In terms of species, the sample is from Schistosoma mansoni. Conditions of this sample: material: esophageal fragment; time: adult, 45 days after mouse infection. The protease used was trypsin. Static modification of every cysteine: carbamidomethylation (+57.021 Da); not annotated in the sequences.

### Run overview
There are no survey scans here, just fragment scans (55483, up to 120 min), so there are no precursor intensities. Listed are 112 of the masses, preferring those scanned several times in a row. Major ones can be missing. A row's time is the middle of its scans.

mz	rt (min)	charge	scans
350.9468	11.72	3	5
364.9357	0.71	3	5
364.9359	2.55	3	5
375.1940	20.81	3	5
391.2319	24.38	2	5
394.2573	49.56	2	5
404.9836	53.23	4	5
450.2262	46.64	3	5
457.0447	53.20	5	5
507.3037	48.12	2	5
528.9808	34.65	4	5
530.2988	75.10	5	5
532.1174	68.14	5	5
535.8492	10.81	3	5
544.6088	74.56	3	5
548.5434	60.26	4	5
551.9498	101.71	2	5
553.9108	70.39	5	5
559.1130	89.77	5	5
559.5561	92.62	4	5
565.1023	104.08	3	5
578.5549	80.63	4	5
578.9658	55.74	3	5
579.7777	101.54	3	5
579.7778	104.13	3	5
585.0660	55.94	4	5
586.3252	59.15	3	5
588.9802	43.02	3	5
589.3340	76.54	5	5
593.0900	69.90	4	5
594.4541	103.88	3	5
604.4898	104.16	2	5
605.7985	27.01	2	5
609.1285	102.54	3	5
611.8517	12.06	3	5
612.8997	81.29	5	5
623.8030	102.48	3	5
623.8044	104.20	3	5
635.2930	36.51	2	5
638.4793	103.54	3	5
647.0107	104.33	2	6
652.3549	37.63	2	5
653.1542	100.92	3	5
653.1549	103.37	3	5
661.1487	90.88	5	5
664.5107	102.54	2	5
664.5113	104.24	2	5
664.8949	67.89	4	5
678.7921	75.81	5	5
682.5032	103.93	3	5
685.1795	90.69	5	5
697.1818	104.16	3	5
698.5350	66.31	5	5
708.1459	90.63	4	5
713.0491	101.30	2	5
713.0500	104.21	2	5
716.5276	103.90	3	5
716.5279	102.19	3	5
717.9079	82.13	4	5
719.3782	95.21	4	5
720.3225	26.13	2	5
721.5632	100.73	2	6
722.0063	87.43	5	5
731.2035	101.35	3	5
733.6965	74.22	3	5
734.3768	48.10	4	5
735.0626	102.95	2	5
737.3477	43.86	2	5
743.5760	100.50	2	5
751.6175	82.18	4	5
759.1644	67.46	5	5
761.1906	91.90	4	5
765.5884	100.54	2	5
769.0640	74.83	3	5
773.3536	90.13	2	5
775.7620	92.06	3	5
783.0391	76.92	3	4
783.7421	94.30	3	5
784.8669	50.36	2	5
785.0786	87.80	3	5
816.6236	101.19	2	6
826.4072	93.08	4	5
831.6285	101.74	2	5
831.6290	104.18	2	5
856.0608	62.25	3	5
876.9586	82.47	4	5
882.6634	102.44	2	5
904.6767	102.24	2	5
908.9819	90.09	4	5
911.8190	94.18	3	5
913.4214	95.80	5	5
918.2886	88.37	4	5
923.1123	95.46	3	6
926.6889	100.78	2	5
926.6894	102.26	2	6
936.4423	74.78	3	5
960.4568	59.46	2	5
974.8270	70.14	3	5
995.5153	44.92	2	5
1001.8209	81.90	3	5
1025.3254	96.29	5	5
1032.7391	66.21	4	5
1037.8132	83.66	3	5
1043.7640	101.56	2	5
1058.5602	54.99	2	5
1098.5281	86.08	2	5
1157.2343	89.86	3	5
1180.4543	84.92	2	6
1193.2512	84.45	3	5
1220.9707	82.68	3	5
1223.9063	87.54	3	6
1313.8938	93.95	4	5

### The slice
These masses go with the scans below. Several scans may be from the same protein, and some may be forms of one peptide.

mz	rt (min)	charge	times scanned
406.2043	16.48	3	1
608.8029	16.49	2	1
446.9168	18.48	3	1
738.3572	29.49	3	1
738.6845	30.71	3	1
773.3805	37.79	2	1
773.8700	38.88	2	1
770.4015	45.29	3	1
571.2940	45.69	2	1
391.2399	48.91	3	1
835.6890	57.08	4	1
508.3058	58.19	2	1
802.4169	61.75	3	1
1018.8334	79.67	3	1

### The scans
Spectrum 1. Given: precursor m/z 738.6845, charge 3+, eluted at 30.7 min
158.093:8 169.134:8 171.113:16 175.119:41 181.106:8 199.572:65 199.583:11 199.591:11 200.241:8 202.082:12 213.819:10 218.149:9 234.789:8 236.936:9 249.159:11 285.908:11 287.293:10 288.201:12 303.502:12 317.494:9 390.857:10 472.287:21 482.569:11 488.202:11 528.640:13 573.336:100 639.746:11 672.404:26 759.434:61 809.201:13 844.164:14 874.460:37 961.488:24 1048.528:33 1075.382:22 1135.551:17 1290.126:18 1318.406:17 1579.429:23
Match: GLGQTDHNQQSSSN(+0.98)SVTPSIR, very high
Peak assignments: 175.119 (y1) | 288.201 (y2) | 472.287 (y4) | 573.336 (y5) | 672.404 (y6) | 759.434 (y7) | 874.460 (y8) | 961.488 (y9) | 1048.528 (y10) | 1135.551 (y11) | 171.113 (b2) | 158.093 (y1-NH3)

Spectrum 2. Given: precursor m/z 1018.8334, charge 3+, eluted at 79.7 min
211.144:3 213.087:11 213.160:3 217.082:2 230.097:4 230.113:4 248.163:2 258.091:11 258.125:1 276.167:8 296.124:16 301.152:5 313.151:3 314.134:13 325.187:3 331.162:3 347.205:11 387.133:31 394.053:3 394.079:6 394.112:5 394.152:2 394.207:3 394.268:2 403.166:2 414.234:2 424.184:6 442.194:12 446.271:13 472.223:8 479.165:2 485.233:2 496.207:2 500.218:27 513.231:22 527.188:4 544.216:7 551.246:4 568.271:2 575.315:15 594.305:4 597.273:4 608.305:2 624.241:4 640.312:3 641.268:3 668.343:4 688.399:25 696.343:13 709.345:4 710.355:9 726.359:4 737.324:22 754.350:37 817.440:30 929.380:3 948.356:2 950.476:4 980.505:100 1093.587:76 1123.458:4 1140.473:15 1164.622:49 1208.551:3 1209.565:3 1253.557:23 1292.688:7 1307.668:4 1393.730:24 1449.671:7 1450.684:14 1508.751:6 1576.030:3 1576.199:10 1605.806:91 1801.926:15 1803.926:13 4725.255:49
Match: WAGDNPIPCEIPVPDTQAIYEIEVATR, very high
Peak assignments: 276.167 (y2) | 347.205 (y3) | 446.271 (y4) | 575.315 (y5) | 688.399 (y6) | 817.440 (y7) | 980.505 (y8) | 1093.587 (y9) | 1164.622 (y10) | 1292.688 (y11) | 1393.730 (y12) | 1508.751 (y13) | 1605.806 (y14) | 1801.926 (y16) | 258.125 (b2) | 544.216 (b5) | 641.268 (b6) | 754.350 (b7) | 1140.473 (b10) | 1253.557 (b11) | 1449.671 (b13) | 527.188 (b5-NH3) | 624.241 (b6-NH3) | 737.324 (b7-NH3) | 1123.458 (b10-NH3) | 726.359 (a7) | 211.144 (internal PI) | 213.087 (internal PD) | 217.082 (internal DT) | 230.097 (internal PC-CO) | 230.113 (internal TQ) | 258.091 (internal PC) | 296.124 (internal PDT-H2O) | 301.152 (internal TQA) | 314.134 (internal PDT) | 325.187 (internal NPI) | 387.133 (internal PCE) | 403.166 (internal CEI) | 414.234 (internal TQAI) | 442.194 (internal PDTQ) | 500.218 (internal IPCE) | 513.231 (internal PDTQA) | 597.273 (internal PIPCE) | 696.343 (internal PCEIPV) | 710.355 (internal PIPCEI)

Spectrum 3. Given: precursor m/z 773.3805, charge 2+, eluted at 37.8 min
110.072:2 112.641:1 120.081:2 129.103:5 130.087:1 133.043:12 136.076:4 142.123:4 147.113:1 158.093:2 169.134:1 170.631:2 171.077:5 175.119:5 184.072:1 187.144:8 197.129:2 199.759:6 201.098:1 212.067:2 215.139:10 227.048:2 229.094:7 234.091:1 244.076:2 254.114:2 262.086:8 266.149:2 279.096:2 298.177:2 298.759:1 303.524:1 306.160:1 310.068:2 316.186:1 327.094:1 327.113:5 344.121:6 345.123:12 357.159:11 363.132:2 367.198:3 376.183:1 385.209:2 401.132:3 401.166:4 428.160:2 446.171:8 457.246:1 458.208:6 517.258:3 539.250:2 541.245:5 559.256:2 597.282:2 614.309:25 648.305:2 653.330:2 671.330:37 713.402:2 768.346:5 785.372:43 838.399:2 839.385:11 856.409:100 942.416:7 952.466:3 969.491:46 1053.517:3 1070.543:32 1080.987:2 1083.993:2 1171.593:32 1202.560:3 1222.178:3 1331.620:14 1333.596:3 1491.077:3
Match: LTCTTIANGPPNMR, very high
Peak assignments: 175.119 (y1) | 306.160 (y2) | 517.258 (y4) | 614.309 (y5) | 671.330 (y6) | 785.372 (y7) | 856.409 (y8) | 969.491 (y9) | 1070.543 (y10) | 1171.593 (y11) | 1331.620 (y12) | 215.139 (b2) | 158.093 (y1-NH3) | 597.282 (y5-NH3) | 768.346 (y7-NH3) | 839.385 (y8-NH3) | 952.466 (y9-NH3) | 1053.517 (y10-NH3) | 197.129 (b2-H2O) | 357.159 (b3-H2O) | 458.208 (b4-H2O) | 559.256 (b5-H2O) | 187.144 (a2) | 234.091 (internal TC-CO) | 244.076 (internal TC-H2O) | 262.086 (internal TC) | 298.177 (internal TTI-H2O) | 316.186 (internal TTI) | 345.123 (internal TCT-H2O) | 363.132 (internal TCT) | 133.043 (immonium C(cam))

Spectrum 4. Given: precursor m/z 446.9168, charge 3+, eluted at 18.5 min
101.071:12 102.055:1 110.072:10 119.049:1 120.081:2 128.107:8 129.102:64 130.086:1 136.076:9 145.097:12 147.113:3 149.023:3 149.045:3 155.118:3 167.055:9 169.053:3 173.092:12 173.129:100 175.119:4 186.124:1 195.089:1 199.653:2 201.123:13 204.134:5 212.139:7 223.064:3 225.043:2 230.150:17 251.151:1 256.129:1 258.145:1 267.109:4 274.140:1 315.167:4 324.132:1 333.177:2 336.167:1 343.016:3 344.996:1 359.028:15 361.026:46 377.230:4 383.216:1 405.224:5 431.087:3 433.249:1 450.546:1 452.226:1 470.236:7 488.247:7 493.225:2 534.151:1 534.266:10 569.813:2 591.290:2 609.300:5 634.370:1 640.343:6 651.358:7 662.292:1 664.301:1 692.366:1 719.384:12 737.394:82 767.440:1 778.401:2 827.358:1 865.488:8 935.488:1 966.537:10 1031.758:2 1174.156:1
Match: TVTATKPGLHEGK, very high
Peak assignments: 147.113 (y1) | 204.134 (y2) | 333.177 (y3) | 470.236 (y4) | 640.343 (y6) | 737.394 (y7) | 865.488 (y8) | 433.249 (y8++) | 966.537 (y9) | 569.813 (y11++) | 201.123 (b2) | 129.102 (y1-H2O) | 130.086 (y1-NH3) | 186.124 (y2-H2O) | 315.167 (y3-H2O) | 452.226 (y4-H2O) | 719.384 (y7-H2O) | 173.129 (a2) | 145.097 (internal TA-CO) | 173.092 (internal TA) | 212.139 (internal TK-H2O) | 230.150 (internal TK) | 251.151 (internal LH) | 256.129 (internal TAT-H2O) | 267.109 (internal HE) | 274.140 (internal TAT) | 324.132 (internal HEG) | 405.224 (internal PGLH) | 534.266 (internal PGLHE) | 591.290 (internal PGLHEG) | 102.055 (immonium E) | 110.072 (immonium H)

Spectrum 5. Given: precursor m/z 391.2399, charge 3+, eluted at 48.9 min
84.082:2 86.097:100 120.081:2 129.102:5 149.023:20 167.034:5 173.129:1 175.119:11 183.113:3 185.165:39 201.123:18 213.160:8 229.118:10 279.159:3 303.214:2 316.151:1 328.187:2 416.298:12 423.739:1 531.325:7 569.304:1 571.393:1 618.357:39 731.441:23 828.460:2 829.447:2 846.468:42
Match: LVIDISDLKR, very high
Peak assignments: 175.119 (y1) | 303.214 (y2) | 416.298 (y3) | 531.325 (y4) | 618.357 (y5) | 731.441 (y6) | 846.468 (y7) | 423.739 (y7++) | 213.160 (b2) | 828.460 (y7-H2O) | 829.447 (y7-NH3) | 185.165 (a2) | 173.129 (internal IS-CO) | 183.113 (internal IS-H2O) | 201.123 (internal IS) | 229.118 (internal ID) | 316.151 (internal DIS) | 328.187 (internal VID) | 84.082 (immonium K-NH3) | 86.097 (immonium L/I)

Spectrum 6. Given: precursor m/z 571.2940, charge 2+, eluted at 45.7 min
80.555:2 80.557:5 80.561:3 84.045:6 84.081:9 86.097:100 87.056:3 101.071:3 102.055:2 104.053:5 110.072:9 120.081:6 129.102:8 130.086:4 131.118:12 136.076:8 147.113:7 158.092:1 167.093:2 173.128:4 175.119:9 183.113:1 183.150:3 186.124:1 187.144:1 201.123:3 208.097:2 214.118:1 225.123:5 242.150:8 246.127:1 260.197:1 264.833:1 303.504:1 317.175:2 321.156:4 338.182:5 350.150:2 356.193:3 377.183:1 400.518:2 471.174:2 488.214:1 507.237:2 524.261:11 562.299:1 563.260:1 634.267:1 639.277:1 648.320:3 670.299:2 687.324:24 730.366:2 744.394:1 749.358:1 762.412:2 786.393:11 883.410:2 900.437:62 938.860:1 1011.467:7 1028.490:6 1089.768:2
Match: IQNVYWYR, very high
Peak assignments: 175.119 (y1) | 338.182 (y2) | 524.261 (y3) | 687.324 (y4) | 786.393 (y5) | 900.437 (y6) | 1028.490 (y7) | 242.150 (b2) | 356.193 (b3) | 158.092 (y1-NH3) | 321.156 (y2-NH3) | 507.237 (y3-NH3) | 670.299 (y4-NH3) | 883.410 (y6-NH3) | 1011.467 (y7-NH3) | 225.123 (b2-NH3) | 186.124 (internal NV-CO) | 214.118 (internal NV) | 350.150 (internal YW) | 377.183 (internal NVY) | 563.260 (internal NVYW) | 84.045 (immonium Q-NH3) | 86.097 (immonium L/I) | 87.056 (immonium N) | 101.071 (immonium Q) | 136.076 (immonium Y)

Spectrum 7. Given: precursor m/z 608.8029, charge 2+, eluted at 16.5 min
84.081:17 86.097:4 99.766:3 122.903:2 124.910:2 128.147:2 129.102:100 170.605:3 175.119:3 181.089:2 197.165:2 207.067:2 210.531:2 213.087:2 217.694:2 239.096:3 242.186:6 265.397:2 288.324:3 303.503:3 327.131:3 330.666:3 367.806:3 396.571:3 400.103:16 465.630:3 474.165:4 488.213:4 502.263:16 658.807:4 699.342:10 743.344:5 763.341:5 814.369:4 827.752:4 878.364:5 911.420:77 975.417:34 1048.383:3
Match: LKPDNM(+15.99)PTER, very high
Peak assignments: 175.119 (y1) | 502.263 (y4) | 763.341 (y6) | 878.364 (y7) | 975.417 (y8) | 488.213 (y8++) | 242.186 (b2) | 699.342 (y6-CH4SO) | 814.369 (y7-CH4SO) | 911.420 (y8-CH4SO) | 327.131 (internal PDN) | 474.165 (internal PDNM(+15.99)) | 84.081 (immonium K-NH3) | 86.097 (immonium L/I)

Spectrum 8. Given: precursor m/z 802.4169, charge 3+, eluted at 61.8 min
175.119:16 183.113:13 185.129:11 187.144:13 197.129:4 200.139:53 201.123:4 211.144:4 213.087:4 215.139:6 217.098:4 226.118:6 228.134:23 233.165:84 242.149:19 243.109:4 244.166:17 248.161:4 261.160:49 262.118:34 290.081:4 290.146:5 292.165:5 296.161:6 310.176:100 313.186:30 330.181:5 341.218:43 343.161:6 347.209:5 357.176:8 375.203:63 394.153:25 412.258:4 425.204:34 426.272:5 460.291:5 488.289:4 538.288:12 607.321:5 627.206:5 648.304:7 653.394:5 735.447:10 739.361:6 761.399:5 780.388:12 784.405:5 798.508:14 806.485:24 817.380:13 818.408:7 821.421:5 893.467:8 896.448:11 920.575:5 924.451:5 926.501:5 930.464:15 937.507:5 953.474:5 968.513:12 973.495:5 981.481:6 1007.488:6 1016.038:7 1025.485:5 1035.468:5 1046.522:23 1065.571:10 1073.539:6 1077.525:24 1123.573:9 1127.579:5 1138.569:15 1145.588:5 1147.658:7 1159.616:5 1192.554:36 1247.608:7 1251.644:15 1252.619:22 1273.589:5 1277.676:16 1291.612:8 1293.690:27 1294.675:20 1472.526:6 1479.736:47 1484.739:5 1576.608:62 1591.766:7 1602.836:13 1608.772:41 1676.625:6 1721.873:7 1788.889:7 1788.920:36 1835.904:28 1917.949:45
Match: IFNIEGEPLDRVEINQIDYK, very high
Peak assignments: 310.176 (y2) | 425.204 (y3) | 538.288 (y4) | 780.388 (y6) | 893.467 (y7) | 1277.676 (y10) | 1602.836 (y13) | 1788.920 (y15) | 1917.949 (y16) | 1016.038 (y17++) | 261.160 (b2) | 375.203 (b3) | 488.289 (b4) | 292.165 (y2-H2O) | 1721.873 (b15-H2O) | 233.165 (a2) | 347.209 (a3) | 460.291 (a4) | 357.176 (internal NIE)
Probably co-isolated: HGIPENLGLDICECPQVLITK (3+, m/z 802.74): 248.161 (y2) | 761.399 (b7) | 798.508 (y7) | 1046.522 (b10) | 1159.616 (b11) | 1247.608 (y10)

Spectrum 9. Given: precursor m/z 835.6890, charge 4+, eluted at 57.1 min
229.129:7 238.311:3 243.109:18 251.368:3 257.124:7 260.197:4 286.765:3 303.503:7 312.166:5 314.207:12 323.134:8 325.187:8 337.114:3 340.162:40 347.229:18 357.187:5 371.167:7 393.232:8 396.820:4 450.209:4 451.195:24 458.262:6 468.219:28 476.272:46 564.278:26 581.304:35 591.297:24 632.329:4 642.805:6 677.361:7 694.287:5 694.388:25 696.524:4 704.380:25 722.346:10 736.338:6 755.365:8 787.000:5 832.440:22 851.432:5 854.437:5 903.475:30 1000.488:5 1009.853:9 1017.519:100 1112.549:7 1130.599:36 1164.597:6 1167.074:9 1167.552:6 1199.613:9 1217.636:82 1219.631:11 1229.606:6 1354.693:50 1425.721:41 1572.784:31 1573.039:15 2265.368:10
Match: SILPNQQLINQDQHATIAHSINAQIDESIK, high
Peak assignments: 260.197 (y2) | 347.229 (y3) | 476.272 (y4) | 591.297 (y5) | 704.380 (y6) | 832.440 (y7) | 903.475 (y8) | 1017.519 (y9) | 1130.599 (y10) | 1217.636 (y11) | 1354.693 (y12) | 1425.721 (y13) | 1167.074 (y21++) | 314.207 (b3) | 458.262 (y4-H2O) | 1000.488 (y9-NH3) | 1199.613 (y11-H2O) | 229.129 (internal QQ-CO) | 243.109 (internal NQ) | 257.124 (internal QQ) | 325.187 (internal LPN) | 340.162 (internal PNQ) | 371.167 (internal NQQ) | 468.219 (internal PNQQ) | 581.304 (internal PNQQL) | 694.388 (internal PNQQLI)

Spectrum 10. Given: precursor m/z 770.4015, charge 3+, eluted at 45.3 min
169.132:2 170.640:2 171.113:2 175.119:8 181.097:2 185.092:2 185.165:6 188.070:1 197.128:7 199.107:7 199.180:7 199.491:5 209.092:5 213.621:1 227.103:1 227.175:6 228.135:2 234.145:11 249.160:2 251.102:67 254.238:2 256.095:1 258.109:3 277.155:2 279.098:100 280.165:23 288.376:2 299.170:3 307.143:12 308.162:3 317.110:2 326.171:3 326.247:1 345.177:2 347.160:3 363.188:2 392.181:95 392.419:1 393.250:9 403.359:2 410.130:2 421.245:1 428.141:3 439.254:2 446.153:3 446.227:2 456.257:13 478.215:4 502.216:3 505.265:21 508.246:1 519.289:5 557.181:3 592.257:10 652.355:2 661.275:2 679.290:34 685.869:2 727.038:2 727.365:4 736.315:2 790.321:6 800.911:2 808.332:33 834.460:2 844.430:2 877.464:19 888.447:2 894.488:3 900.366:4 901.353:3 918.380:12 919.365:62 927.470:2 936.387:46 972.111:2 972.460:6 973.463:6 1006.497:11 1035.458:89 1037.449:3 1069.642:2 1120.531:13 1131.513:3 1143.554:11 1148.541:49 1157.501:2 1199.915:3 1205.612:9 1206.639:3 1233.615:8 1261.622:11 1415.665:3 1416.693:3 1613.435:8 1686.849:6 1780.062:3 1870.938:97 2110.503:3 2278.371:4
Match: EPVLPSSTEYAQLPQGRPPSR, high
Peak assignments: 175.119 (y1) | 456.257 (y4) | 894.488 (y8) | 1686.849 (y15) | 1870.938 (y17) | 227.103 (b2) | 326.171 (b3) | 439.254 (b4) | 927.470 (b17++) | 652.355 (y6-NH3) | 877.464 (y8-NH3) | 209.092 (b2-H2O) | 308.162 (b3-H2O) | 421.245 (b4-H2O) | 199.107 (a2)
Probably co-isolated: DYLLVQESNDESK (2+, m/z 770.36): 234.145 (y2) | 279.098 (b2) | 363.188 (y3) | 392.181 (b3) | 478.215 (y4) | 505.265 (b4) | 592.257 (y5) | 679.290 (y6) | 808.332 (y7) | 936.387 (y8) | 1035.458 (y9) | 1148.541 (y10) | 1261.622 (y11)

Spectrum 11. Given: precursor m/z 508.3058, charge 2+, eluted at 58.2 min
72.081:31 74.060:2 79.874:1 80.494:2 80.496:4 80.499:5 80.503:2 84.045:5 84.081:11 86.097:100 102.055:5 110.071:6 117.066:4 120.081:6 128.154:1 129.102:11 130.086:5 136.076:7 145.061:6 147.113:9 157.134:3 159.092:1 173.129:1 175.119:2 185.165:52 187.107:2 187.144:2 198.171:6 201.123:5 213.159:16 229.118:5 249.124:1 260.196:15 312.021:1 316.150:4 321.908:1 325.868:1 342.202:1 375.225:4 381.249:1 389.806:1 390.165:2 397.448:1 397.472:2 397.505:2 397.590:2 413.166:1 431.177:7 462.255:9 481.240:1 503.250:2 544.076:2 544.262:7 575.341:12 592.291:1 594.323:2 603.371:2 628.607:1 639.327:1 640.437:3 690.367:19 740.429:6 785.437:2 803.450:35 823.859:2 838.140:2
Against scan 5, this peptide measures about 156.10 Da lighter. The peaks in common include scan 5's b2. Shifted by that mass: scan 5's y2 to 147.113 (y1 here), y3 to 260.196 (y2 here), y4 to 375.225 (y3 here), y5 to 462.255 (y4 here), y6 to 575.341 (y5 here).
Match: LVIDISDLK, very high
Peak assignments: 147.113 (y1) | 260.196 (y2) | 375.225 (y3) | 462.255 (y4) | 575.341 (y5) | 690.367 (y6) | 803.450 (y7) | 213.159 (b2) | 129.102 (y1-H2O) | 130.086 (y1-NH3) | 785.437 (y7-H2O) | 185.165 (a2) | 173.129 (internal IS-CO) | 201.123 (internal IS) | 229.118 (internal ID) | 316.150 (internal DIS) | 342.202 (internal IDI) | 431.177 (internal DISD) | 72.081 (immonium V) | 84.081 (immonium K-NH3) | 86.097 (immonium L/I)

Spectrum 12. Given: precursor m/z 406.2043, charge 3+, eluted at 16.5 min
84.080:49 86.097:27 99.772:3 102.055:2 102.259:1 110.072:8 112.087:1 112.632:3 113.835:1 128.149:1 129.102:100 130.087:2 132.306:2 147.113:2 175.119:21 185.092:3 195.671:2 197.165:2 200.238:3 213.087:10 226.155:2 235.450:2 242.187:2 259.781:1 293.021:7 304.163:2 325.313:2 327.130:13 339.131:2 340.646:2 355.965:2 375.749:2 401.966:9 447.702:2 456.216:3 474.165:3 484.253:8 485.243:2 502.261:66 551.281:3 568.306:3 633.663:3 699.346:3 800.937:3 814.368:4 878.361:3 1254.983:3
Same neutral mass as scan 7, in a different charge state and at about the same time. Shared peaks include scan 7's b2, y1, y4 and y7.
Match: LKPDNM(+15.99)PTER, very high
Peak assignments: 175.119 (y1) | 304.163 (y2) | 502.261 (y4) | 878.361 (y7) | 242.187 (b2) | 568.306 (b5) | 484.253 (y4-H2O) | 485.243 (y4-NH3) | 699.346 (y6-CH4SO) | 814.368 (y7-CH4SO) | 551.281 (b5-NH3) | 327.130 (internal PDN) | 474.165 (internal PDNM(+15.99)) | 84.080 (immonium K-NH3) | 86.097 (immonium L/I) | 102.055 (immonium E) | 112.087 (immonium R-NH3)

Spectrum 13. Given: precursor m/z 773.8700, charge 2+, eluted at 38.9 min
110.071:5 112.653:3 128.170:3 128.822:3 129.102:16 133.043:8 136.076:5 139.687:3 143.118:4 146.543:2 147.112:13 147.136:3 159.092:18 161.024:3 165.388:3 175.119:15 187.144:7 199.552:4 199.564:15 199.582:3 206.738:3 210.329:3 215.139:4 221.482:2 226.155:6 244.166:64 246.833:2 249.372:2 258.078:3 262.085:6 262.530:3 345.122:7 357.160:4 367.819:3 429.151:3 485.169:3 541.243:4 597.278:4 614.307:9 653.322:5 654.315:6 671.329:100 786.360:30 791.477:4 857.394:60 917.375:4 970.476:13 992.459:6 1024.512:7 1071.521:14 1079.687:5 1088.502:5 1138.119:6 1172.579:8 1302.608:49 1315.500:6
Compared with scan 3, the neutral mass is about 0.98 Da heavier. The peaks in common include scan 3's b2, y1, y5 and y6. Moved by the same mass: that scan's y7 to 786.360, y8 to 857.394, y9 to 970.476, y10 to 1071.521, y11 to 1172.579.
Match: LTCTTIAN(+0.98)GPPNMR, very high
Peak assignments: 175.119 (y1) | 614.307 (y5) | 671.329 (y6) | 786.360 (y7) | 857.394 (y8) | 970.476 (y9) | 1071.521 (y10) | 1172.579 (y11) | 215.139 (b2) | 597.278 (y5-NH3) | 357.160 (b3-H2O) | 187.144 (a2) | 262.085 (internal TC) | 133.043 (immonium C(cam))

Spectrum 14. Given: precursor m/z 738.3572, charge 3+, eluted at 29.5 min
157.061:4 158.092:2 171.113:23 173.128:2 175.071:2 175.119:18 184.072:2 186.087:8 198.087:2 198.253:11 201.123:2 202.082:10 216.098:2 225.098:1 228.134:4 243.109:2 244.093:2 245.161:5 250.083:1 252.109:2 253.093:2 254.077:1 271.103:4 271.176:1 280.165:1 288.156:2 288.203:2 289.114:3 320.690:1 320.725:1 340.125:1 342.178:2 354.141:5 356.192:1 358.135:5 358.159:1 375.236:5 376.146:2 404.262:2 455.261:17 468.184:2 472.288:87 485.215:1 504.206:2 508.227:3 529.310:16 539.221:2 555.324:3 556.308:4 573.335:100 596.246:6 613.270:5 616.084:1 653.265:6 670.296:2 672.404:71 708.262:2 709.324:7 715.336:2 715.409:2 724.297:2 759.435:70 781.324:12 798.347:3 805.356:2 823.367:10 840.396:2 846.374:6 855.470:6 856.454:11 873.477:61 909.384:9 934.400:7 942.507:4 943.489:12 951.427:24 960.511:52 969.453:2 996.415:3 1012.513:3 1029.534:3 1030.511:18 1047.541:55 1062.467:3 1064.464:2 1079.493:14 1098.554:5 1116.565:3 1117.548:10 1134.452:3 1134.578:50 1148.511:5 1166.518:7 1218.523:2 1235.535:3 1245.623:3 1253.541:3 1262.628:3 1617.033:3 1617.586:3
Against scan 1, the neutral mass is about 0.98 Da lighter. Shared peaks include scan 1's b2, y1, y2, y4, y5, y6 and y7. Shifted by that mass: scan 1's y8 to 873.477, y9 to 960.511, y10 to 1047.541, y11 to 1134.578.
Match: GLGQTDHNQQSSSNSVTPSIR, very high
Peak assignments: 175.119 (y1) | 288.203 (y2) | 375.236 (y3) | 472.288 (y4) | 573.335 (y5) | 672.404 (y6) | 759.435 (y7) | 873.477 (y8) | 960.511 (y9) | 1047.541 (y10) | 1134.578 (y11) | 1262.628 (y12) | 171.113 (b2) | 228.134 (b3) | 356.192 (b4) | 709.324 (b7) | 823.367 (b8) | 951.427 (b9) | 1079.493 (b10) | 1166.518 (b11) | 1253.541 (b12) | 158.092 (y1-NH3) | 271.176 (y2-NH3) | 455.261 (y4-NH3) | 555.324 (y5-H2O) | 556.308 (y5-NH3) | 855.470 (y8-H2O) | 856.454 (y8-NH3) | 942.507 (y9-H2O) | 943.489 (y9-NH3) | 1029.534 (y10-H2O) | 1030.511 (y10-NH3) | 1116.565 (y11-H2O) | 1117.548 (y11-NH3) | 805.356 (b8-H2O) | 934.400 (b9-NH3) | 1062.467 (b10-NH3) | 1148.511 (b11-H2O) | 1235.535 (b12-H2O) | 157.061 (internal SS-H2O) | 173.128 (internal VT-CO) | 175.071 (internal SS) | 184.072 (internal SN-H2O) | 186.087 (internal GQ) | 198.087 (internal QS-H2O) | 201.123 (internal VT) | 202.082 (internal SN) | 216.098 (internal QS) | 225.098 (internal DH-CO) | 243.109 (internal NQ) | 252.109 (internal HN) | 253.093 (internal DH) | 271.103 (internal SSN-H2O) | 288.156 (internal SVT) | 289.114 (internal SSN) | 354.141 (internal TDH) | 376.146 (internal SSSN) | 468.184 (internal TDHN) | 508.227 (internal HNQQ)

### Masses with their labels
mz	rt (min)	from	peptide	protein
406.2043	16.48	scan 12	LKPDNM(+15.99)PTER	Ig-like domain-containing protein (A0A5K4FAN4)
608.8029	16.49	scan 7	LKPDNM(+15.99)PTER	Ig-like domain-containing protein (A0A5K4FAN4)
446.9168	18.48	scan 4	TVTATKPGLHEGK	Ig-like domain-containing protein (A0A5K4FAN4)
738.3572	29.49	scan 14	GLGQTDHNQQSSSNSVTPSIR	Ig-like domain-containing protein (A0A5K4FAN4)
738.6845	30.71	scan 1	GLGQTDHNQQSSSN(+0.98)SVTPSIR	Ig-like domain-containing protein (A0A5K4FAN4)
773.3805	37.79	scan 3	LTCTTIANGPPNMR	Ig-like domain-containing protein (A0A5K4FAN4)
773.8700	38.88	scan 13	LTCTTIAN(+0.98)GPPNMR	Ig-like domain-containing protein (A0A5K4FAN4)
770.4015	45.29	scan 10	EPVLPSSTEYAQLPQGRPPSR	Ig-like domain-containing protein (A0A5K4FAN4)
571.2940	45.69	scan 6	IQNVYWYR	Ig-like domain-containing protein (A0A5K4FAN4)
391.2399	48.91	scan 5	LVIDISDLKR	Ig-like domain-containing protein (A0A5K4FAN4)
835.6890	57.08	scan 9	SILPNQQLINQDQHATIAHSINAQIDESIK	Ig-like domain-containing protein (A0A5K4FAN4)
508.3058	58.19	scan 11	LVIDISDLK	Ig-like domain-containing protein (A0A5K4FAN4)
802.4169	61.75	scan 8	IFNIEGEPLDRVEINQIDYK	Ig-like domain-containing protein (A0A5K4FAN4)
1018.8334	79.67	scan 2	WAGDNPIPCEIPVPDTQAIYEIEVATR	Ig-like domain-containing protein (A0A5K4FAN4)

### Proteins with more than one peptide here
- Scans 1, 2, 3, 4, 5, 6, 7, 8, 9, 10, 11, 12, 13 and 14: 11 peptides of Ig-like domain-containing protein (A0A5K4FAN4). These scans cover residues 211-244, 324-353, 395-402, 515-528, 572-581, 680-700, 703-722, 795-804 and 1013-1039 of its 1092 residues.